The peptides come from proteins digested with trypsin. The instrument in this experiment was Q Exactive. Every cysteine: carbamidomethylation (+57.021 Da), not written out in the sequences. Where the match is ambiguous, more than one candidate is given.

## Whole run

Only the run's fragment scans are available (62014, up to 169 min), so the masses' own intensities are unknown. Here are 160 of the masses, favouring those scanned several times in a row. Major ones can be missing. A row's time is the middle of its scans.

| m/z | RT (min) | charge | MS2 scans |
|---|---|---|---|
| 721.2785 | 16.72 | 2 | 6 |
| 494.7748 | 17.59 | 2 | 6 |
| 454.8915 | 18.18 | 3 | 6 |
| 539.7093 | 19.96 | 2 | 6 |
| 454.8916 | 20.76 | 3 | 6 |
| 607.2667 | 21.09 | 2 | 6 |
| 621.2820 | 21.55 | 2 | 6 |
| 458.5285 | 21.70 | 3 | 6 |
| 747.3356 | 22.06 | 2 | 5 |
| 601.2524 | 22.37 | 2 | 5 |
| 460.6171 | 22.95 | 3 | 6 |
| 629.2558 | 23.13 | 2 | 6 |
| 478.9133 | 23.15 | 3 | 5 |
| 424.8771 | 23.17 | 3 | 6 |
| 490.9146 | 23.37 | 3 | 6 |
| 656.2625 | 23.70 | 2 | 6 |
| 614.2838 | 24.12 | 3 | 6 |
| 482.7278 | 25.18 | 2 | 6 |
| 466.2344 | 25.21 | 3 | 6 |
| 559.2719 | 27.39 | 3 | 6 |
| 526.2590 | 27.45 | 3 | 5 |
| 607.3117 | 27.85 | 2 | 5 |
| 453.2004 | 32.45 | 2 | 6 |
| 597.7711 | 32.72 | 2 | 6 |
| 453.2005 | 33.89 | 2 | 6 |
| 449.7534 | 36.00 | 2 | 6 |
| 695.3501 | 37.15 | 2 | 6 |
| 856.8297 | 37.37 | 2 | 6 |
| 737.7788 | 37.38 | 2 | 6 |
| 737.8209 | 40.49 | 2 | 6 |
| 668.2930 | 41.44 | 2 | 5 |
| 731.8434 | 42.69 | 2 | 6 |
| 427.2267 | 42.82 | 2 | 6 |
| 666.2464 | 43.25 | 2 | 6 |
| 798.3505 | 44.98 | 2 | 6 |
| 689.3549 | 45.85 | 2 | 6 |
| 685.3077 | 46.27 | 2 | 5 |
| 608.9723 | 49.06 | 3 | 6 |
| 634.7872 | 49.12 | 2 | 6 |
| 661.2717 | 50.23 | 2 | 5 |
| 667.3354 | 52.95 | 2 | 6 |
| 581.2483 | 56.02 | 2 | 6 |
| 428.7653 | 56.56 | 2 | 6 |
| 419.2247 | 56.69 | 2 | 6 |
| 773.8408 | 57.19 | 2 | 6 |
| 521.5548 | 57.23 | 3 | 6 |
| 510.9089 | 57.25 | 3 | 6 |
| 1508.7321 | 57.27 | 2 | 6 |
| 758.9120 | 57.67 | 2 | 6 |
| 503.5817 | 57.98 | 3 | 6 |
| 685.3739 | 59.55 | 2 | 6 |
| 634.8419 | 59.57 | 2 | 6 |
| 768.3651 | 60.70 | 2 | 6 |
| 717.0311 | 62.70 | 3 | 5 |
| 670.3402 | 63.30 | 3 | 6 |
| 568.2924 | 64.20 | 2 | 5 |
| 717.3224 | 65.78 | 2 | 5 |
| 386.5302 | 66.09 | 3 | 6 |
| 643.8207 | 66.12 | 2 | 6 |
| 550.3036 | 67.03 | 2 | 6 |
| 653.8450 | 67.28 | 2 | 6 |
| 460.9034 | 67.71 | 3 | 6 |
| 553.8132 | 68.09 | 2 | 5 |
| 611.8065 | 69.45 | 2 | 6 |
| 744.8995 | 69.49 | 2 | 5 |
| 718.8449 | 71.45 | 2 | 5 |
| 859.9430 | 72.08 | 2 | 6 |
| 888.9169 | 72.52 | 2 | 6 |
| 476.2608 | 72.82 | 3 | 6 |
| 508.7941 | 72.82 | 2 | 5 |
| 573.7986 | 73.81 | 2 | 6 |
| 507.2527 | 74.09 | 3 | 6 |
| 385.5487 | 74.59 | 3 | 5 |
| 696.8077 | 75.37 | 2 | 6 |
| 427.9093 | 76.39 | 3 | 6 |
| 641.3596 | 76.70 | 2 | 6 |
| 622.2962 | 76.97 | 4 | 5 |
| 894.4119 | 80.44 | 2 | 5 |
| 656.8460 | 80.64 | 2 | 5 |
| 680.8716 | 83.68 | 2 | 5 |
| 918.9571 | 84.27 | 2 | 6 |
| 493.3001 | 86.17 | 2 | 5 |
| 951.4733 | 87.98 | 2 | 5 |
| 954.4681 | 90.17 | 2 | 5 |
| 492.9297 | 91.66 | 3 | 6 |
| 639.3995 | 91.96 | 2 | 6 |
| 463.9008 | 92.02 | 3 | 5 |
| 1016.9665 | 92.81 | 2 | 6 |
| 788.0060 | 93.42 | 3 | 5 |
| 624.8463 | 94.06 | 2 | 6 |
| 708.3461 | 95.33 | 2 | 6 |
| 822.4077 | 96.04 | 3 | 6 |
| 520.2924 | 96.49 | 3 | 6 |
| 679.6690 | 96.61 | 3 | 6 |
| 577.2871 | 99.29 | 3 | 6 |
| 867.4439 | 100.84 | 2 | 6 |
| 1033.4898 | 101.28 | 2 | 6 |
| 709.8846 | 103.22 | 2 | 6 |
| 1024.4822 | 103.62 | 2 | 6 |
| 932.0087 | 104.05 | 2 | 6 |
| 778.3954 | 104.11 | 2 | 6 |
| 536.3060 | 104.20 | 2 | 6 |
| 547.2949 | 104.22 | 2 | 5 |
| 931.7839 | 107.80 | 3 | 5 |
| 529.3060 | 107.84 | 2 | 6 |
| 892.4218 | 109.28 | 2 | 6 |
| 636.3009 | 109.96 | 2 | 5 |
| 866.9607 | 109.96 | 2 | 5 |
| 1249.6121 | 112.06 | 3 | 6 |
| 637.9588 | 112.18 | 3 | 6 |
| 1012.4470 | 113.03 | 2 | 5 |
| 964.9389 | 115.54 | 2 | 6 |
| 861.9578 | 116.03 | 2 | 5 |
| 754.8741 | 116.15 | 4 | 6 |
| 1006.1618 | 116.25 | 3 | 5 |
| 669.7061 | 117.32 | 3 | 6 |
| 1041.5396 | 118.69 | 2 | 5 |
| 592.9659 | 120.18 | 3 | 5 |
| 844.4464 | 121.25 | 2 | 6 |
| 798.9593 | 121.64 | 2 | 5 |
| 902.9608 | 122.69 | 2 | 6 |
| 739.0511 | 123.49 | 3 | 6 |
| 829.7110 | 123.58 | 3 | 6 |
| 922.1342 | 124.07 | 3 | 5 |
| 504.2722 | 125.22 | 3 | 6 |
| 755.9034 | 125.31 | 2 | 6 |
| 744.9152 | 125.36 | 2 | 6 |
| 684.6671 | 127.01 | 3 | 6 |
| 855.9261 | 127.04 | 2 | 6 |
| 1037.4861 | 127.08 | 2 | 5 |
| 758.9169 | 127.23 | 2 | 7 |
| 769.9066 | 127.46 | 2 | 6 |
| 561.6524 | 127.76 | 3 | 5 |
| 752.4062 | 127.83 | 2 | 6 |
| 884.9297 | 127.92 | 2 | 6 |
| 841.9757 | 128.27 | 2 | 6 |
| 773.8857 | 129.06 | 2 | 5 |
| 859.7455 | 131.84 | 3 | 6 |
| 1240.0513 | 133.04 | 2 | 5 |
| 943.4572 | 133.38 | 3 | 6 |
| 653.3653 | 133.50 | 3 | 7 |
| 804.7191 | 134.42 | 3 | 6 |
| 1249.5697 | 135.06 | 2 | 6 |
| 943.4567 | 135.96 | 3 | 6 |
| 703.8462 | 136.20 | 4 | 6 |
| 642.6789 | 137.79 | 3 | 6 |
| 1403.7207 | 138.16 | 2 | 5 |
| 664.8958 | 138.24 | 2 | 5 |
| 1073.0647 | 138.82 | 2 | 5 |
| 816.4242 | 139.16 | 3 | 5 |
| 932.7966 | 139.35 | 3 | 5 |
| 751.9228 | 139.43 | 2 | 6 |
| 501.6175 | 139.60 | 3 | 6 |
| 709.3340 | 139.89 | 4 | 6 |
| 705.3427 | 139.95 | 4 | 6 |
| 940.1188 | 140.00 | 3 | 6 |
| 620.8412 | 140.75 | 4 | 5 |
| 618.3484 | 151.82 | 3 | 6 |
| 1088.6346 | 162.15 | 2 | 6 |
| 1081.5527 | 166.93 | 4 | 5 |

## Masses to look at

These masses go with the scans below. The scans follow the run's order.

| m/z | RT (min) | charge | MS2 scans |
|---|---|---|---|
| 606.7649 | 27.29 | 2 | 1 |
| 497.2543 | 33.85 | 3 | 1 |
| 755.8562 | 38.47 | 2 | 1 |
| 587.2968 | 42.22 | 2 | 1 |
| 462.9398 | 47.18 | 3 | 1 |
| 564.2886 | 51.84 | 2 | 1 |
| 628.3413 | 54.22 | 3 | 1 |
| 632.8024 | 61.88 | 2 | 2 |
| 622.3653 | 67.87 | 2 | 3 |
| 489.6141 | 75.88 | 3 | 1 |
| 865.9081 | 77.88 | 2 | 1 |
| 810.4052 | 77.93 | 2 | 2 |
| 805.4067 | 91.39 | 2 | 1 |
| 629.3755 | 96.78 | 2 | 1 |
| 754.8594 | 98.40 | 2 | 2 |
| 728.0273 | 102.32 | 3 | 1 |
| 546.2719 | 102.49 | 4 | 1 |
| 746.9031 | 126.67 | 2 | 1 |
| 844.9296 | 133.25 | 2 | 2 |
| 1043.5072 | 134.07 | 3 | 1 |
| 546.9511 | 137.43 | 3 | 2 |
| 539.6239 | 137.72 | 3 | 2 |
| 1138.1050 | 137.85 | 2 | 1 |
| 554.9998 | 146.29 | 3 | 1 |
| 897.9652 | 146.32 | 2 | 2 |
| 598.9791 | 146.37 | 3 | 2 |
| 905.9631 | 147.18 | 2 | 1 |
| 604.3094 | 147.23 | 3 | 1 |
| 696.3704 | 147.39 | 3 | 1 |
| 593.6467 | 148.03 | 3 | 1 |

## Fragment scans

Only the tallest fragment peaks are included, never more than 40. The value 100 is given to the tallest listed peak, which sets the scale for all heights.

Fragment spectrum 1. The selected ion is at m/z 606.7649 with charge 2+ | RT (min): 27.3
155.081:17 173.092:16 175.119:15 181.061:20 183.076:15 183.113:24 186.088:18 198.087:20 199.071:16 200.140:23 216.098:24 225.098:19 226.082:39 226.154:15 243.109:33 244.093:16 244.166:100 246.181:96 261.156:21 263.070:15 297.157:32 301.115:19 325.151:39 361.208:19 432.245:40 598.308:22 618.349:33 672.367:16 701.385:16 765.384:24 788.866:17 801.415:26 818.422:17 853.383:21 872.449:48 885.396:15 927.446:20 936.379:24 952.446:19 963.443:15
Proposed peptides:
  ANDM[Oxidation]M[Oxidation]SVADVK - fairly confident
Matched peaks: 246.181 = y2 | 361.208 = y3 | 432.245 = y4 | 618.349 = y6 | 765.384 = y7 | 186.088 = b2 | 301.115 = b3 | 701.385 = y7-CH4SO | 963.443 = y9-CH4SO

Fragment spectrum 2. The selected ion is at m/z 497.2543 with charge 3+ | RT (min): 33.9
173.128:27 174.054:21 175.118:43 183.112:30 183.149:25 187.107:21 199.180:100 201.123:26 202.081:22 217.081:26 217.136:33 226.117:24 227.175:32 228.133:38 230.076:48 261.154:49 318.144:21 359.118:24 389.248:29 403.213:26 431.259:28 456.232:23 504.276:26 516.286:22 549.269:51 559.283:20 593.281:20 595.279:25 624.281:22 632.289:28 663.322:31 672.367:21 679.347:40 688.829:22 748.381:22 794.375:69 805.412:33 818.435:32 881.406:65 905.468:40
Proposed peptides: unidentified

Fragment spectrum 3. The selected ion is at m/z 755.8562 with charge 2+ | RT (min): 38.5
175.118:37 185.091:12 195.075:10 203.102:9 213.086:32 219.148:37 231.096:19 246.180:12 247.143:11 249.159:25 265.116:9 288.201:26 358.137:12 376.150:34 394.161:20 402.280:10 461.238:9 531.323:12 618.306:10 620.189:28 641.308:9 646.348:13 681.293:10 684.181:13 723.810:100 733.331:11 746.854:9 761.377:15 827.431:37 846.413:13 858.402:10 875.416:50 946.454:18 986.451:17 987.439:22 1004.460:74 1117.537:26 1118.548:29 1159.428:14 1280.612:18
Proposed peptides: unidentified

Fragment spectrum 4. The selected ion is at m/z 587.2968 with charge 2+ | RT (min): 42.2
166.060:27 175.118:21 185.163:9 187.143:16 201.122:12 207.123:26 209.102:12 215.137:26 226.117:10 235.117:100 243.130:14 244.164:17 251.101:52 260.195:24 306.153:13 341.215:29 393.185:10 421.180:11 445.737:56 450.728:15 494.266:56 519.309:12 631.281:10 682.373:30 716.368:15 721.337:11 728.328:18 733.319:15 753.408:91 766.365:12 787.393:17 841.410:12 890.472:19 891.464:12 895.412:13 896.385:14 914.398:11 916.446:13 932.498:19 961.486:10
Proposed peptides:
  ADPHAYTSALK - confident
Matched peaks: 260.195 = y2 | 519.309 = y5 | 682.373 = y6 | 753.408 = y7 | 890.472 = y8 | 445.737 = y8²⁺ | 494.266 = y9²⁺ | 421.180 = b4 | 914.398 = b9 | 896.385 = b9-H2O | 393.185 = a4 | 306.153 = int PHA

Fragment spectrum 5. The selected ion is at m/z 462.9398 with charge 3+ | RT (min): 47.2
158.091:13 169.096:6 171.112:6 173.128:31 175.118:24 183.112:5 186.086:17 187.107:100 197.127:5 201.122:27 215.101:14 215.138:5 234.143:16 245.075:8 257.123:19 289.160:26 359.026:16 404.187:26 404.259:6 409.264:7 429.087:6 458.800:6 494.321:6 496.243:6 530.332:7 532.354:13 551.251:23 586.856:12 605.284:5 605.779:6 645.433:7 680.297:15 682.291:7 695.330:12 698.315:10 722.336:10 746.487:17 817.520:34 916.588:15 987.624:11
Proposed peptides:
  DVNAAVATIKTKR - confident
Matched peaks: 175.118 = y1 | 404.259 = y3 | 532.354 = y4 | 645.433 = y5 | 746.487 = y6 | 817.520 = y7 | 409.264 = y7²⁺ | 916.588 = y8 | 458.800 = y8²⁺ | 987.624 = y9 | 494.321 = y9²⁺ | 586.856 = y11²⁺ | 215.101 = b2 | 158.091 = y1-NH3 | 187.107 = a2 | 171.112 = int AV | 186.086 = int NA | 197.127 = int TI-H2O | 215.138 = int TI | 257.123 = int NAA

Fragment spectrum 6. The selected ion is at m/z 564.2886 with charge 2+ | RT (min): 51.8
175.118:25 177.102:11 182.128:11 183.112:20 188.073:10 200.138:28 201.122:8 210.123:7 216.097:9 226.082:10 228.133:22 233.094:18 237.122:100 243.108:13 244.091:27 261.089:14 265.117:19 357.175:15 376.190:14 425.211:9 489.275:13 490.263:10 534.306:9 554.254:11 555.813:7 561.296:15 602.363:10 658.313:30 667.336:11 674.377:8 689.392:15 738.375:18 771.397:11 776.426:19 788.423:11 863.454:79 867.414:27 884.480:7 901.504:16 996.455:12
Proposed peptides:
  TYSSSLISNR - confident
Matched peaks: 175.118 = y1 | 376.190 = y3 | 489.275 = y4 | 602.363 = y5 | 689.392 = y6 | 776.426 = y7 | 863.454 = y8 | 265.117 = b2 | 237.122 = a2 | 183.112 = int SL-H2O | 201.122 = int SL

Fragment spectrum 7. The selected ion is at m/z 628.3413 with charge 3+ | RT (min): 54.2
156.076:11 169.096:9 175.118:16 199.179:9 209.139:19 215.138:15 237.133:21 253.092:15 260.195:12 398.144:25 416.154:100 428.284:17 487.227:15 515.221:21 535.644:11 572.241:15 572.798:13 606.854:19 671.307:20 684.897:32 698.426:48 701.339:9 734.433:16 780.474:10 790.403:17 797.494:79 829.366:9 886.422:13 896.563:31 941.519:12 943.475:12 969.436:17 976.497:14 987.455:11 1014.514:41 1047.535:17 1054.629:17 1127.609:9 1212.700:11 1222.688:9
Proposed peptides:
  YDHVGVGTGTVVNRPAIK - confident
Matched peaks: 260.195 = y2 | 428.284 = y4 | 698.426 = y6 | 797.494 = y7 | 896.563 = y8 | 1054.629 = y10 | 1212.700 = y12 | 606.854 = y12²⁺ | 684.897 = y14²⁺ | 734.433 = y15²⁺ | 535.644 = y16³⁺ | 416.154 = b3 | 515.221 = b4 | 572.241 = b5 | 671.307 = b6 | 987.455 = b10 | 780.474 = y7-NH3 | 398.144 = b3-H2O | 969.436 = b10-H2O | 487.227 = a4 | 169.096 = int PA | 209.139 = int HV-CO | 237.133 = int HV | 253.092 = int DH

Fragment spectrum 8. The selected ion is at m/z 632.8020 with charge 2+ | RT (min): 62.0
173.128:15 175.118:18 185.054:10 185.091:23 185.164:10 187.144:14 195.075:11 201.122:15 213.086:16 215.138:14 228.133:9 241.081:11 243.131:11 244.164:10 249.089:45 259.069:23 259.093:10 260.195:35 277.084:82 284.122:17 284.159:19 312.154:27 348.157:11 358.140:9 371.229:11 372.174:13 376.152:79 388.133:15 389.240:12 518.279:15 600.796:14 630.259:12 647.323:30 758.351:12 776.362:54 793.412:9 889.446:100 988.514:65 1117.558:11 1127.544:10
Proposed peptides:
  M[Oxidation]EVLEEEELK - confident
Matched peaks: 260.195 = y2 | 389.240 = y3 | 518.279 = y4 | 647.323 = y5 | 776.362 = y6 | 889.446 = y7 | 988.514 = y8 | 1117.558 = y9 | 277.084 = b2 | 376.152 = b3 | 371.229 = y3-H2O | 758.351 = y6-H2O | 213.086 = b2-CH4SO | 312.154 = b3-CH4SO | 358.140 = b3-H2O | 249.089 = a2 | 348.157 = a3 | 600.796 = p-CH4SO²⁺ | 215.138 = int LE-CO | 241.081 = int EE-H2O | 243.131 = int LE | 259.093 = int EE | 372.174 = int LEE | 388.133 = int EEE

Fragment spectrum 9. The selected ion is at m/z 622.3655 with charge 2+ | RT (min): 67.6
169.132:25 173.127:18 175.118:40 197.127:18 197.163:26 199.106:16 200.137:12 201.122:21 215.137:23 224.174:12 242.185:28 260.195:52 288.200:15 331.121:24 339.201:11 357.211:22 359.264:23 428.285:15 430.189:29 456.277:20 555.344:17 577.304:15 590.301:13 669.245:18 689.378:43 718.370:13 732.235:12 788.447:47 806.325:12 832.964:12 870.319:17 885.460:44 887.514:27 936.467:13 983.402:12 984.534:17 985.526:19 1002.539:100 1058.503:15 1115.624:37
Proposed peptides:
  KLDVVTNDVLK - confident
Matched peaks: 260.195 = y2 | 359.264 = y3 | 689.378 = y6 | 788.447 = y7 | 887.514 = y8 | 1002.539 = y9 | 1115.624 = y10 | 242.185 = b2 | 357.211 = b3 | 456.277 = b4 | 555.344 = b5 | 885.460 = b8 | 984.534 = b9 | 224.174 = b2-H2O | 339.201 = b3-H2O | 428.285 = a4 | 173.127 = int VT-CO | 201.122 = int VT | 331.121 = int TND | 430.189 = int VTND

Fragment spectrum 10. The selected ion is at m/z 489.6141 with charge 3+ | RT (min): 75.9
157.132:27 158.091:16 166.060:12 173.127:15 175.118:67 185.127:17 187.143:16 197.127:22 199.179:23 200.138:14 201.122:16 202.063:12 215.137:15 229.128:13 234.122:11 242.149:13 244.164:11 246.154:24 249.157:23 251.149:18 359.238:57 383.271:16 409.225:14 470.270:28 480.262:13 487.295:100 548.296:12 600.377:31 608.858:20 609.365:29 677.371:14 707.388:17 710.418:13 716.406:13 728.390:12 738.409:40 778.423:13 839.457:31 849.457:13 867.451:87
Proposed peptides:
  LLRPEEEIQLAR - confident
Matched peaks: 175.118 = y1 | 246.154 = y2 | 359.238 = y3 | 487.295 = y4 | 600.377 = y5 | 677.371 = y11²⁺ | 383.271 = b3 | 609.365 = b5 | 738.409 = b6 | 867.451 = b7 | 158.091 = y1-NH3 | 229.128 = y2-NH3 | 470.270 = y4-NH3 | 199.179 = a2 | 710.418 = a6 | 839.457 = a7 | 157.132 = int LA-CO | 185.127 = int LA | 242.149 = int IQ

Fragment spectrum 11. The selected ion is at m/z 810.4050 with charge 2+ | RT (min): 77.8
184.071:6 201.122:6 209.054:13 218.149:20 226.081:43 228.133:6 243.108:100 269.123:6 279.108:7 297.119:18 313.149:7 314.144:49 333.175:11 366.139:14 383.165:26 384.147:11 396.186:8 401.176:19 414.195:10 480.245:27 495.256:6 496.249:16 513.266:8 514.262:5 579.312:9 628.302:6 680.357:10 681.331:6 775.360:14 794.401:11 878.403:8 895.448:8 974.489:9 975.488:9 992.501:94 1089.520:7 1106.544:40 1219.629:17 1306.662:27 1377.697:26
Proposed peptides: not identified

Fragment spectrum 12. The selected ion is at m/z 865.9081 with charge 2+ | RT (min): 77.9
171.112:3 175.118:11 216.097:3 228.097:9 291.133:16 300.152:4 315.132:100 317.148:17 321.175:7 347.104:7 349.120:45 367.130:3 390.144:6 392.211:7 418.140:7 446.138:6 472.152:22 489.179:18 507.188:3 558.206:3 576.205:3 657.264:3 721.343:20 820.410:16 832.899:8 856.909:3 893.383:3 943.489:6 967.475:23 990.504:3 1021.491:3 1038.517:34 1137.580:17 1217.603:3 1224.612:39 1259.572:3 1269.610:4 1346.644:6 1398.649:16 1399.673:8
Proposed peptides:
  M[Oxidation]KACSVAFVNNTASSK - confident
Matched peaks: 321.175 = y3 | 392.211 = y4 | 721.343 = y7 | 820.410 = y8 | 967.475 = y9 | 1038.517 = y10 | 1137.580 = y11 | 1224.612 = y12 | 1021.491 = y10-NH3 | 1346.644 = b13-CH4SO | 856.909 = p-H2O²⁺

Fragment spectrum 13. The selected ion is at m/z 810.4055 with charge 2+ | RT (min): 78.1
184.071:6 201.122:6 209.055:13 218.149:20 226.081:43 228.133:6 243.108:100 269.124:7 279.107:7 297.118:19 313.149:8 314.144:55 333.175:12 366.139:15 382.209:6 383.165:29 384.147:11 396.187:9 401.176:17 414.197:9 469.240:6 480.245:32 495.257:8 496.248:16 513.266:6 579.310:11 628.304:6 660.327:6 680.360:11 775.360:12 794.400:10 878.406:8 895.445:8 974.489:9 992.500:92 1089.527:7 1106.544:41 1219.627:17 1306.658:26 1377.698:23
Proposed peptides: none found

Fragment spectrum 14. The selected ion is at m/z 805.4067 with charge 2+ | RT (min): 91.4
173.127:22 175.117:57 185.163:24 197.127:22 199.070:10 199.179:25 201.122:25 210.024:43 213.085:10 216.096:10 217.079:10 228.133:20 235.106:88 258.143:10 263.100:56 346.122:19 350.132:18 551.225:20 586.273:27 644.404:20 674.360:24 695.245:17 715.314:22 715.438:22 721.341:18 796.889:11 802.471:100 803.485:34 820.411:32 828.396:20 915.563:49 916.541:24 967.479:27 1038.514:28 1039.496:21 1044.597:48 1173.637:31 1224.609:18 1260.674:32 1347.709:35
Proposed peptides:
  DFSSEEISAEVLRK - confident
Matched peaks: 644.404 = y5 | 715.438 = y6 | 802.471 = y7 | 915.563 = y8 | 1044.597 = y9 | 1173.637 = y10 | 1260.674 = y11 | 1347.709 = y12 | 674.360 = y12²⁺ | 263.100 = b2 | 350.132 = b3 | 695.245 = b6 | 235.106 = a2 | 796.889 = p-NH3²⁺ | 173.127 = int IS-CO | 199.070 = int SE-H2O | 201.122 = int IS | 217.079 = int SE | 346.122 = int SEE

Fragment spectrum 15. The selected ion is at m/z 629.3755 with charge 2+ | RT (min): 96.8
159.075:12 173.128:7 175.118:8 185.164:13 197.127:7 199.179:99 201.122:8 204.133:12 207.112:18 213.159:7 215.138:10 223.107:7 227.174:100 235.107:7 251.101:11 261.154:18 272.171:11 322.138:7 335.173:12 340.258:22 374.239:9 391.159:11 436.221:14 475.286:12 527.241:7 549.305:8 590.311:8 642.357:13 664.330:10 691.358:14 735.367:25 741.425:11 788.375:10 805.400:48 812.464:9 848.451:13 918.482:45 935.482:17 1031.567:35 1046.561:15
Proposed peptides:
  LILIESRVHR and a sodium ion in place of a proton (+21.982 Da), position not fixed by the fragments - tentative
Matched peaks: 175.118 = y1 | 805.400 = y6 | 918.482 = y7 | 1031.567 = y8 | 227.174 = b2 | 340.258 = b3 | 788.375 = y6-NH3 | 199.179 = a2

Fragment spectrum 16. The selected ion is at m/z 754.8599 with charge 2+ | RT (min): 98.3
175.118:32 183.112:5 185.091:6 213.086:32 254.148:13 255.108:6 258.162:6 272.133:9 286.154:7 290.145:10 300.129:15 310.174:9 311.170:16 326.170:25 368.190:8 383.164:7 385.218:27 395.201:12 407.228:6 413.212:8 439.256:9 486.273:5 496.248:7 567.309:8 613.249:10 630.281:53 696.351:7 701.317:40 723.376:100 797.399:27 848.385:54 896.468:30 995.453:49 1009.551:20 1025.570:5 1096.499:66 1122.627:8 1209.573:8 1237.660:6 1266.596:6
Proposed peptides:
  GGAGGLTFFAPNEDR - confident
Matched peaks: 175.118 = y1 | 290.145 = y2 | 630.281 = y5 | 701.317 = y6 | 848.385 = y7 | 995.453 = y8 | 1096.499 = y9 | 1209.573 = y10 | 1266.596 = y11 | 300.129 = b5 | 413.212 = b6 | 272.133 = y2-H2O | 613.249 = y5-NH3 | 395.201 = b6-H2O | 496.248 = b7-H2O | 385.218 = a6

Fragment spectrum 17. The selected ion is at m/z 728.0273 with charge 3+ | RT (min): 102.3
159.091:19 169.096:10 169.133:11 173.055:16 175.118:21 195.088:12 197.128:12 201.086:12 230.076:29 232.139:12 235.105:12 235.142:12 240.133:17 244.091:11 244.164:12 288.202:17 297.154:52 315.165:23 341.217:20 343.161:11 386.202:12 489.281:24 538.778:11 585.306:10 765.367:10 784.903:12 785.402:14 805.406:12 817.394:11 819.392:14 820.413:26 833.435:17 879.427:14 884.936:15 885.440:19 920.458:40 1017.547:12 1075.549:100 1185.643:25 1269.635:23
Proposed peptides:
  GDGIAEAWLGHPVFQDKEGR - confident
Matched peaks: 175.118 = y1 | 232.139 = y2 | 489.281 = y4 | 879.427 = y7 | 1075.549 = y9 | 1269.635 = y11 | 784.903 = y13²⁺ | 820.413 = y14²⁺ | 884.936 = y15²⁺ | 920.458 = y16²⁺ | 173.055 = b2 | 230.076 = b3 | 343.161 = b4 | 315.165 = a4 | 169.133 = int PV-CO | 195.088 = int GH | 197.128 = int PV | 201.086 = int AE | 244.091 = int QD | 159.091 = imm W | 785.402 = y13²⁺ isotope | 885.440 = y15²⁺ isotope

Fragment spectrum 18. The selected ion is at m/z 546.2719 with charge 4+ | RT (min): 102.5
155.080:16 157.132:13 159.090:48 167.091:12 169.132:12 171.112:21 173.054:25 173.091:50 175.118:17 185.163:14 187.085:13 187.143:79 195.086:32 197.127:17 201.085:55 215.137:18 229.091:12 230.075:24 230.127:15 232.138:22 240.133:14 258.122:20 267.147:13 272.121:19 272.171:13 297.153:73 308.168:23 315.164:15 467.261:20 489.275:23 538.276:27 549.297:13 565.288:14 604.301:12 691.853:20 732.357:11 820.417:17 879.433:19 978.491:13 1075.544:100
The same neutral mass as scan 17, at another charge and at about the same time. Recurring here: scan 17's b2, b3, y1, y2, y4, y9 and y14²⁺.
Proposed peptides:
  GDGIAEAWLGHPVFQDKEGR - confident
Matched peaks: 175.118 = y1 | 232.138 = y2 | 489.275 = y4 | 604.301 = y5 | 732.357 = y6 | 978.491 = y8 | 1075.544 = y9 | 538.276 = y9²⁺ | 691.853 = y12²⁺ | 820.417 = y14²⁺ | 173.054 = b2 | 230.075 = b3 | 272.121 = int AEA | 297.153 = int KEG-H2O | 308.168 = int LGH | 315.164 = int KEG | 159.090 = imm W

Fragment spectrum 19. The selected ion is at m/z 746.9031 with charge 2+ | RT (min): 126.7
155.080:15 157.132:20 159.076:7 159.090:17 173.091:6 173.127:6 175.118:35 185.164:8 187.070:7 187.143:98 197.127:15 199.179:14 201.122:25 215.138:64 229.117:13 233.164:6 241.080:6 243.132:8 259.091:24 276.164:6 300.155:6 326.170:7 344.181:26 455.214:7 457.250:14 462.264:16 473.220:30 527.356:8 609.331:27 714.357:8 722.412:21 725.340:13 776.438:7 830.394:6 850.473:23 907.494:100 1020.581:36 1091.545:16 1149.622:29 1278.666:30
Proposed peptides:
  TLEEIGQIFSVTR - confident
Matched peaks: 175.118 = y1 | 276.164 = y2 | 462.264 = y4 | 609.331 = y5 | 722.412 = y6 | 850.473 = y7 | 907.494 = y8 | 1020.581 = y9 | 1149.622 = y10 | 1278.666 = y11 | 215.138 = b2 | 344.181 = b3 | 473.220 = b4 | 197.127 = b2-H2O | 326.170 = b3-H2O | 455.214 = b4-H2O | 187.143 = a2 | 173.127 = int VT-CO | 201.122 = int VT | 241.080 = int EE-H2O | 243.132 = int LE | 259.091 = int EE | 300.155 = int EIG

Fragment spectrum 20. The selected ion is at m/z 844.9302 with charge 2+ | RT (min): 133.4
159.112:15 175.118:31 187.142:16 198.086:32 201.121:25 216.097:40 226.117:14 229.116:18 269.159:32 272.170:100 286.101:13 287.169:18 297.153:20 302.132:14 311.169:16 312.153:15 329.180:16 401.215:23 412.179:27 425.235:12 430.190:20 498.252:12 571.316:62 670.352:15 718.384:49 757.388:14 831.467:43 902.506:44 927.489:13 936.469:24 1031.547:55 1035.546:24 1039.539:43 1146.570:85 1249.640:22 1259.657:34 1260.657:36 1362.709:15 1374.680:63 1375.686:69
Proposed peptides:
  AGSVDLDEALFGLEPR - confident
Matched peaks: 175.118 = y1 | 272.170 = y2 | 401.215 = y3 | 571.316 = y5 | 718.384 = y6 | 831.467 = y7 | 902.506 = y8 | 1031.547 = y9 | 1146.570 = y10 | 1259.657 = y11 | 1374.680 = y12 | 216.097 = b3 | 430.190 = b5 | 198.086 = b3-H2O | 297.153 = b4-H2O | 412.179 = b5-H2O | 201.121 = int DL-CO | 229.116 = int DL | 302.132 = int SVD | 1260.657 = y11 isotope | 1375.686 = y12 isotope

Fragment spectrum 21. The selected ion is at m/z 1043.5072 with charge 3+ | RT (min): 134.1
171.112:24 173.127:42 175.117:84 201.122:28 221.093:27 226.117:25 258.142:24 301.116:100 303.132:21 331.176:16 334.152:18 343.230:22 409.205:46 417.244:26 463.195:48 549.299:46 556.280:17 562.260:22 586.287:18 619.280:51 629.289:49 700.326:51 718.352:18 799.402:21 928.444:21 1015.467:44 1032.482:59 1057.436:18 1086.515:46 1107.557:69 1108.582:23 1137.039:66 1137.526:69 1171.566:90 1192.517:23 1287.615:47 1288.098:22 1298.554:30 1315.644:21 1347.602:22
Proposed peptides:
  TAWNILEDLDIM[Oxidation]HTPVHHDWRLNER selected as M+1 - doubtful
  GISPSLCYHRIHLENESYSSIEPQRR - doubtful
  TAWNILEDLDIMHTPVHHDW[Oxidation]RLNER selected as M+1 - doubtful
  TAWNILEDLDIM[Oxidation]HTPVHHDWRLN[Deamidated]ER - doubtful
Matched peaks, taking the likeliest candidate: 175.117 = y1 | 586.287 = b5 | 1171.566 = b10 | 1107.557 = y8-H2O | 331.176 = a3

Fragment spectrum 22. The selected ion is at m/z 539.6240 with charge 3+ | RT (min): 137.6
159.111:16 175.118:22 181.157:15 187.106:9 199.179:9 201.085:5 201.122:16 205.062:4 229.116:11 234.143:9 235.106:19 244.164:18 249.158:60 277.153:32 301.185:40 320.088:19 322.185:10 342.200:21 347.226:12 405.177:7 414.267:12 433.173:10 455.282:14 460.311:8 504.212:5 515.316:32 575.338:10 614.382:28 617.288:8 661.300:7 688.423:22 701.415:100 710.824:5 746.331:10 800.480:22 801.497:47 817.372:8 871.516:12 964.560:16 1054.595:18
Proposed peptides:
  GM[Oxidation]DILAEAVSVTLGPK - confident
Matched peaks: 244.164 = y2 | 301.185 = y3 | 414.267 = y4 | 515.316 = y5 | 614.382 = y6 | 701.415 = y7 | 800.480 = y8 | 871.516 = y9 | 205.062 = b2 | 320.088 = b3 | 433.173 = b4 | 617.288 = b6 | 746.331 = b7 | 817.372 = b8 | 249.158 = y5-H2O²⁺ | 405.177 = a4 | 159.111 = int VS-CO | 187.106 = int VS | 201.085 = int AE | 201.122 = int VT | 229.116 = int DI | 342.200 = int DIL

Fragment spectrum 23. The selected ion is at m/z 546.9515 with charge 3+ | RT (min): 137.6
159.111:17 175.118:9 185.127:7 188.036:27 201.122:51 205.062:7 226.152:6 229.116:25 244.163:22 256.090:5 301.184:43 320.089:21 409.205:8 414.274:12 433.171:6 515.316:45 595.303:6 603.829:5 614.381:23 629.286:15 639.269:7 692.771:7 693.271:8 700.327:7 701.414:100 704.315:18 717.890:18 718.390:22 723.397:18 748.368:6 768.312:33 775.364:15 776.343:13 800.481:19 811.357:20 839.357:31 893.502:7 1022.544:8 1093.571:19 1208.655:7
Compared with scan 22, the neutral mass is about 21.98 Da heavier. Shared peaks include that scan's b4, y2, y3, y4, y5, y6, y7 and y8. Shifted by that mass: that scan's b7 to 768.312, b8 to 839.357.
Proposed peptides:
  GM[Oxidation]DILAEAVSVTLGPK with a sodium ion in place of a proton (+21.982 Da) (unlocalised) - fairly confident
Matched peaks: 244.163 = y2 | 301.184 = y3 | 414.274 = y4 | 515.316 = y5 | 614.381 = y6 | 701.414 = y7 | 800.481 = y8 | 1022.544 = y10 | 1093.571 = y11 | 603.829 = y12²⁺ | 717.890 = y14²⁺ | 205.062 = b2 | 320.089 = b3 | 433.171 = b4 | 768.312 = b7 | 839.357 = b8 | 226.152 = y2-H2O | 256.090 = b3-CH4SO | 704.315 = b7-CH4SO | 811.357 = a8 | 185.127 = int LA | 201.122 = int VT | 229.116 = int DI | 718.390 = y14²⁺ isotope

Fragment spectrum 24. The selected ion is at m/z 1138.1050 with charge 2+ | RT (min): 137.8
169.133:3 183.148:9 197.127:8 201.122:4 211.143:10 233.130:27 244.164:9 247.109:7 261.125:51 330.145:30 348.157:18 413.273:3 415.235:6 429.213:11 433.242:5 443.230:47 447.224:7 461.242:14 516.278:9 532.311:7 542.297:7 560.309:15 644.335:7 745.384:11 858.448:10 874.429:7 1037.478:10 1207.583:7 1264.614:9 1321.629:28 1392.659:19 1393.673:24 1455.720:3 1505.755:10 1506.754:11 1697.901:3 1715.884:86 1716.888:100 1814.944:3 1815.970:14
Proposed peptides:
  M[Oxidation]LSIVPLLAGGGLYETGAGGSAPK - confident
Matched peaks: 244.164 = y2 | 516.278 = y6 | 644.335 = y8 | 745.384 = y9 | 874.429 = y10 | 1037.478 = y11 | 1207.583 = y13 | 1264.614 = y14 | 1321.629 = y15 | 1392.659 = y16 | 1505.755 = y17 | 1715.884 = y19 | 858.448 = y19²⁺ | 1814.944 = y20 | 261.125 = b2 | 348.157 = b3 | 461.242 = b4 | 560.309 = b5 | 1697.901 = y19-H2O | 197.127 = b2-CH4SO | 330.145 = b3-H2O | 443.230 = b4-H2O | 542.297 = b5-H2O | 233.130 = a2 | 532.311 = a5 | 183.148 = int PL-CO | 201.122 = int LS | 211.143 = int PL | 413.273 = int LSIV | 1393.673 = y16 isotope | 1506.754 = y17 isotope | 1716.888 = y19 isotope

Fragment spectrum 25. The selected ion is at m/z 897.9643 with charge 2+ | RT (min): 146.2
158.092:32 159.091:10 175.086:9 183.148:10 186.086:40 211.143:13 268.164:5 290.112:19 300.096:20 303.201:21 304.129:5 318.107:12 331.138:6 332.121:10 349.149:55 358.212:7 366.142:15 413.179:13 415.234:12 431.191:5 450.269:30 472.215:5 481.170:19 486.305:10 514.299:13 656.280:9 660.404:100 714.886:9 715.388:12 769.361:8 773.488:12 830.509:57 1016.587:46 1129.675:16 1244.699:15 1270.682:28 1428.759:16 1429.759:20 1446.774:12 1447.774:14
Proposed peptides:
  NAYW[Oxidation]DLWGLPLFGVK - fairly confident
Matched peaks: 303.201 = y3 | 450.269 = y4 | 660.404 = y6 | 773.488 = y7 | 830.509 = y8 | 1016.587 = y9 | 1129.675 = y10 | 1244.699 = y11 | 1446.774 = y12 | 186.086 = b2 | 349.149 = b3 | 1428.759 = y12-H2O | 714.886 = y12-H2O²⁺ | 331.138 = b3-H2O | 332.121 = b3-NH3 | 158.092 = a2 | 183.148 = int LP-CO | 211.143 = int LP | 268.164 = int GLP | 290.112 = int W[Oxidation]D-CO | 318.107 = int W[Oxidation]D | 358.212 = int PLF | 366.142 = int YW[Oxidation] | 415.234 = int PLFG | 431.191 = int W[Oxidation]DL | 472.215 = int DLWG | 481.170 = int YW[Oxidation]D | 514.299 = int PLFGV | 159.091 = imm W | 715.388 = y12-H2O²⁺ isotope | 1429.759 = y12-H2O isotope | 1447.774 = y12 isotope

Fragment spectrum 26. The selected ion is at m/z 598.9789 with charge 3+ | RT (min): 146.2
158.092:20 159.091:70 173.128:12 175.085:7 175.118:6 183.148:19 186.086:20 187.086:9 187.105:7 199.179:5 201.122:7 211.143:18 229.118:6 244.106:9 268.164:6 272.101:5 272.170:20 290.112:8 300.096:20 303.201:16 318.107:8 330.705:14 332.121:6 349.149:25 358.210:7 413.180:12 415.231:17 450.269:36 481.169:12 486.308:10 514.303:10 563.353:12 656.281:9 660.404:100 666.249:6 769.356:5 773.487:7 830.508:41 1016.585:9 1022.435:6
The same neutral mass as scan 25, at another charge and at about the same time. Recurring here: that scan's b2, b3, y3, y4, y6, y7, y8 and y9.
Proposed peptides:
  NAYW[Oxidation]DLWGLPLFGVK - leaning
Matched peaks: 303.201 = y3 | 450.269 = y4 | 563.353 = y5 | 660.404 = y6 | 330.705 = y6²⁺ | 773.487 = y7 | 830.508 = y8 | 1016.585 = y9 | 186.086 = b2 | 349.149 = b3 | 666.249 = b5 | 1022.435 = b8 | 332.121 = b3-NH3 | 158.092 = a2 | 183.148 = int LP-CO | 201.122 = int DL-CO | 211.143 = int LP | 229.118 = int DL | 244.106 = int WG | 268.164 = int GLP | 290.112 = int W[Oxidation]D-CO | 318.107 = int W[Oxidation]D | 358.210 = int PLF | 415.231 = int PLFG | 481.169 = int YW[Oxidation]D | 514.303 = int PLFGV | 159.091 = imm W

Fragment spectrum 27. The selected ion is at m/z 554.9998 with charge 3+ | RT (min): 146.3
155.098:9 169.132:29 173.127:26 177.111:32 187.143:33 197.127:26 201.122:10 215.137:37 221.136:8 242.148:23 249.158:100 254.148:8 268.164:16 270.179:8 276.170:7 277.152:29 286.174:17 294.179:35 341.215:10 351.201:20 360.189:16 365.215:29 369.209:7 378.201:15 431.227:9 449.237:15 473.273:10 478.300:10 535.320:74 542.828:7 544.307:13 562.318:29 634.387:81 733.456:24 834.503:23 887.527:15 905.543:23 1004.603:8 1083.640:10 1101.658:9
Proposed peptides:
  YITLAPVATVVGLAFK - confident
Matched peaks: 294.179 = y2 | 365.215 = y3 | 478.300 = y4 | 535.320 = y5 | 268.164 = y5²⁺ | 634.387 = y6 | 733.456 = y7 | 834.503 = y8 | 905.543 = y9 | 1004.603 = y10 | 1101.658 = y11 | 277.152 = b2 | 378.201 = b3 | 562.318 = b5 | 276.170 = y2-H2O | 887.527 = y9-H2O | 1083.640 = y11-H2O | 360.189 = b3-H2O | 473.273 = b4-H2O | 544.307 = b5-H2O | 249.158 = a2 | 169.132 = int PV-CO | 173.127 = int TV-CO | 187.143 = int IT-CO | 197.127 = int PV | 201.122 = int TV | 215.137 = int IT | 242.148 = int GLA | 270.179 = int VGL | 286.174 = int TLA | 341.215 = int VGLA | 369.209 = int PVAT

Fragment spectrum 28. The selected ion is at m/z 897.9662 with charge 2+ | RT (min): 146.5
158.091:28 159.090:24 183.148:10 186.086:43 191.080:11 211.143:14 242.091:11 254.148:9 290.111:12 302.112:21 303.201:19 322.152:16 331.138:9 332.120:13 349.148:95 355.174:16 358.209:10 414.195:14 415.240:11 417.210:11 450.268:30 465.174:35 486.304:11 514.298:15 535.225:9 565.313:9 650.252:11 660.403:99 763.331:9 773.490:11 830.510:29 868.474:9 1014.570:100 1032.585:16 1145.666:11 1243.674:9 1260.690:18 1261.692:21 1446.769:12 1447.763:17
Same precursor as scan 25 and at about the same time. A modification may sit on another residue here, which would move the fragments between the two sites. The peaks in common include scan 25's b2, b3, y3, y4, y6, y7, y8 and y12.
Proposed peptides:
  NAYWDLW[Oxidation]GLPLFGVK - fairly confident
Matched peaks: 303.201 = y3 | 450.268 = y4 | 660.403 = y6 | 773.490 = y7 | 830.510 = y8 | 1032.585 = y9 | 1145.666 = y10 | 1260.690 = y11 | 1446.769 = y12 | 186.086 = b2 | 349.148 = b3 | 535.225 = b4 | 650.252 = b5 | 763.331 = b6 | 1243.674 = y11-NH3 | 331.138 = b3-H2O | 332.120 = b3-NH3 | 158.091 = a2 | 183.148 = int LP-CO | 211.143 = int LP | 302.112 = int WD | 358.209 = int PLF | 465.174 = int YWD | 514.298 = int PLFGV | 159.090 = imm W | 1261.692 = y11 isotope | 1447.763 = y12 isotope

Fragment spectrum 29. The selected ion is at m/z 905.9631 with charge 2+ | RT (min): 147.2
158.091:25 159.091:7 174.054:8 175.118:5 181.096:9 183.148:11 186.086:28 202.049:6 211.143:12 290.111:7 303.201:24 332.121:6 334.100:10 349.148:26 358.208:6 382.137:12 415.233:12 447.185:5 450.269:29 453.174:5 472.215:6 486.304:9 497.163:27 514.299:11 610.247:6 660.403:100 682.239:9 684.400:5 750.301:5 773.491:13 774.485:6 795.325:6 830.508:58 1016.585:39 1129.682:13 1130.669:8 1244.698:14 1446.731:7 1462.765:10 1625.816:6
Compared with scan 28, this peptide measures about 15.99 Da heavier. Recurring here: scan 28's b2, b3, y3, y4, y6, y7 and y8. Shifted by that mass: that scan's y12 to 1462.765.
Proposed peptides:
  NAYW[Dioxidation]DLWGLPLFGVK - fairly confident
Matched peaks: 303.201 = y3 | 450.269 = y4 | 660.403 = y6 | 773.491 = y7 | 830.508 = y8 | 1016.585 = y9 | 1244.698 = y11 | 1462.765 = y12 | 1625.816 = y13 | 186.086 = b2 | 349.148 = b3 | 682.239 = b5 | 795.325 = b6 | 332.121 = b3-NH3 | 158.091 = a2 | 183.148 = int LP-CO | 211.143 = int LP | 334.100 = int W[Dioxidation]D | 358.208 = int PLF | 382.137 = int YW[Dioxidation] | 415.233 = int PLFG | 447.185 = int W[Dioxidation]DL | 453.174 = int AYW[Dioxidation] | 472.215 = int DLWG | 497.163 = int YW[Dioxidation]D | 514.299 = int PLFGV | 610.247 = int YW[Dioxidation]DL | 159.091 = imm W

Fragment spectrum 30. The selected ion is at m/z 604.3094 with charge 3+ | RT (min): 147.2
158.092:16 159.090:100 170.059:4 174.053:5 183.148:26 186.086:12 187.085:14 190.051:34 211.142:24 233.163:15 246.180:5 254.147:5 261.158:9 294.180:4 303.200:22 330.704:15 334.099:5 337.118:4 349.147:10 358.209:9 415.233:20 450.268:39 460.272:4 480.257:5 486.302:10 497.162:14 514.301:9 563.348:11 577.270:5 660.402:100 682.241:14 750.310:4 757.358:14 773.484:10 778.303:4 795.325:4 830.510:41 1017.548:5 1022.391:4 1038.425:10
Same neutral mass as scan 29, at another charge and at about the same time. Recurring here: that scan's b3, b5, b6, y3, y4, y6, y7 and y8.
Proposed peptides:
  NAYW[Dioxidation]DLWGLPLFGVK - fairly confident
Matched peaks: 246.180 = y2 | 303.200 = y3 | 450.268 = y4 | 563.348 = y5 | 660.402 = y6 | 330.704 = y6²⁺ | 773.484 = y7 | 830.510 = y8 | 186.086 = b2 | 349.147 = b3 | 682.241 = b5 | 795.325 = b6 | 1038.425 = b8 | 778.303 = b6-NH3 | 158.092 = a2 | 183.148 = int LP-CO | 211.142 = int LP | 233.163 = int LF-CO | 261.158 = int LF | 334.099 = int W[Dioxidation]D | 358.209 = int PLF | 415.233 = int PLFG | 497.162 = int YW[Dioxidation]D | 514.301 = int PLFGV | 159.090 = imm W

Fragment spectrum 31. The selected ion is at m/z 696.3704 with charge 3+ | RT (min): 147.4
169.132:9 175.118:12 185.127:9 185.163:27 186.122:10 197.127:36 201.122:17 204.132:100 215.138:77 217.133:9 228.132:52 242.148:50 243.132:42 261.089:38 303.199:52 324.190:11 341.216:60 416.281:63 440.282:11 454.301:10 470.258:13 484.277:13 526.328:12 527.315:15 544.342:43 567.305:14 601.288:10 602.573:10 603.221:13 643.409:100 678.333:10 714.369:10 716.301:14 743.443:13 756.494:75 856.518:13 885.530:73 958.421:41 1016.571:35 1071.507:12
Proposed peptides:
  E[Methyl]VLQTEEDLMEIVQLVGK - leaning
  EVLQTEED[Methyl]LMEIVQLVGK - doubtful
The doubt is over which residue is modified.
Matched peaks, taking the likeliest candidate: 204.132 = y2 | 303.199 = y3 | 416.281 = y4 | 544.342 = y5 | 643.409 = y6 | 756.494 = y7 | 885.530 = y8 | 1016.571 = y9 | 243.132 = b2 | 484.277 = b4 | 714.369 = b6 | 958.421 = b8 | 1071.507 = b9 | 186.122 = y2-H2O | 527.315 = y5-NH3 | 567.305 = b5-H2O | 215.138 = a2 | 228.132 = int VQ | 242.148 = int LQ | 261.089 = int ME | 341.216 = int VLQ | 440.282 = int VQLV | 454.301 = int IVQL | 470.258 = int EIVQ

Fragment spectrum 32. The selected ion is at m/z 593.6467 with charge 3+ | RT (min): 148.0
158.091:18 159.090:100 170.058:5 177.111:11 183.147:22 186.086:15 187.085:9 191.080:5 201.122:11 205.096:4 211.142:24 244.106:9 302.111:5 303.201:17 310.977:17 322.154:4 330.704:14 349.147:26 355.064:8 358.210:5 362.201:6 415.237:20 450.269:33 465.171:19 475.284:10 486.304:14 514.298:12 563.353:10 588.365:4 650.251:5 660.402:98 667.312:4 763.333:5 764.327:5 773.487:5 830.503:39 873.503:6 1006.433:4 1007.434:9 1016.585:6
Relative to scan 25, this peptide measures about 16.00 Da lighter. The peaks in common include scan 25's b2, b3, y3, y4, y6, y7, y8 and y9.
Proposed peptides:
  NAYWDLWGLPLFGVK - confident
Matched peaks: 303.201 = y3 | 450.269 = y4 | 563.353 = y5 | 660.402 = y6 | 330.704 = y6²⁺ | 773.487 = y7 | 830.503 = y8 | 1016.585 = y9 | 186.086 = b2 | 349.147 = b3 | 650.251 = b5 | 763.333 = b6 | 1006.433 = b8 | 158.091 = a2 | 183.147 = int LP-CO | 205.096 = int FG | 211.142 = int LP | 244.106 = int WG | 302.111 = int WD | 358.210 = int PLF | 465.171 = int YWD | 514.298 = int PLFGV | 159.090 = imm W

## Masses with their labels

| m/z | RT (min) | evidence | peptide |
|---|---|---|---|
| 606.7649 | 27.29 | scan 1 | ANDM[Oxidation]M[Oxidation]SVADVK |
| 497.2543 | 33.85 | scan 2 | unknown |
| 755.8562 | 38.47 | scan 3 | unknown |
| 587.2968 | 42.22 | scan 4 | ADPHAYTSALK |
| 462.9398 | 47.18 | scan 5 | DVNAAVATIKTKR |
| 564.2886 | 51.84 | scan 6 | TYSSSLISNR |
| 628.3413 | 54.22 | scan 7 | YDHVGVGTGTVVNRPAIK |
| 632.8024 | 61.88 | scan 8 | M[Oxidation]EVLEEEELK |
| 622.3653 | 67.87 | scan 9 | KLDVVTNDVLK |
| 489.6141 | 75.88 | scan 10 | LLRPEEEIQLAR |
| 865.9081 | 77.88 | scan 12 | M[Oxidation]KACSVAFVNNTASSK |
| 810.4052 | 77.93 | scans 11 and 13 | unknown |
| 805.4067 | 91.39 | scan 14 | DFSSEEISAEVLRK |
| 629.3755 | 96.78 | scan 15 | LILIESRVHR with a sodium ion in place of a proton (+21.982 Da); the site is not settled (only a guess) |
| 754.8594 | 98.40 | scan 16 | GGAGGLTFFAPNEDR |
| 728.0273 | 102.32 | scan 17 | GDGIAEAWLGHPVFQDKEGR |
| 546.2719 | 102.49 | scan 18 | GDGIAEAWLGHPVFQDKEGR |
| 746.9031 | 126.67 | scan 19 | TLEEIGQIFSVTR |
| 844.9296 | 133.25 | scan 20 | AGSVDLDEALFGLEPR |
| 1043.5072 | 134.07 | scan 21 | TAWNILEDLDIM[Oxidation]HTPVHHDWRLNER selected as M+1 (only a guess) |
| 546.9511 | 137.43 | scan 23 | GM[Oxidation]DILAEAVSVTLGPK, carrying a sodium ion in place of a proton (+21.982 Da) at an undetermined site |
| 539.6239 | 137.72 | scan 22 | GM[Oxidation]DILAEAVSVTLGPK |
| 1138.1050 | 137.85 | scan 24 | M[Oxidation]LSIVPLLAGGGLYETGAGGSAPK |
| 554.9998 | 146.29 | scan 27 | YITLAPVATVVGLAFK |
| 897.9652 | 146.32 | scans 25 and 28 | NAYW[Oxidation]DLWGLPLFGVK |
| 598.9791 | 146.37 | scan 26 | NAYW[Oxidation]DLWGLPLFGVK (uncertain) |
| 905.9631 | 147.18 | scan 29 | NAYW[Dioxidation]DLWGLPLFGVK |
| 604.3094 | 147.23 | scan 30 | NAYW[Dioxidation]DLWGLPLFGVK |
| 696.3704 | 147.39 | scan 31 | E[Methyl]VLQTEEDLMEIVQLVGK (uncertain) |
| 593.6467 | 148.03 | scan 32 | NAYWDLWGLPLFGVK |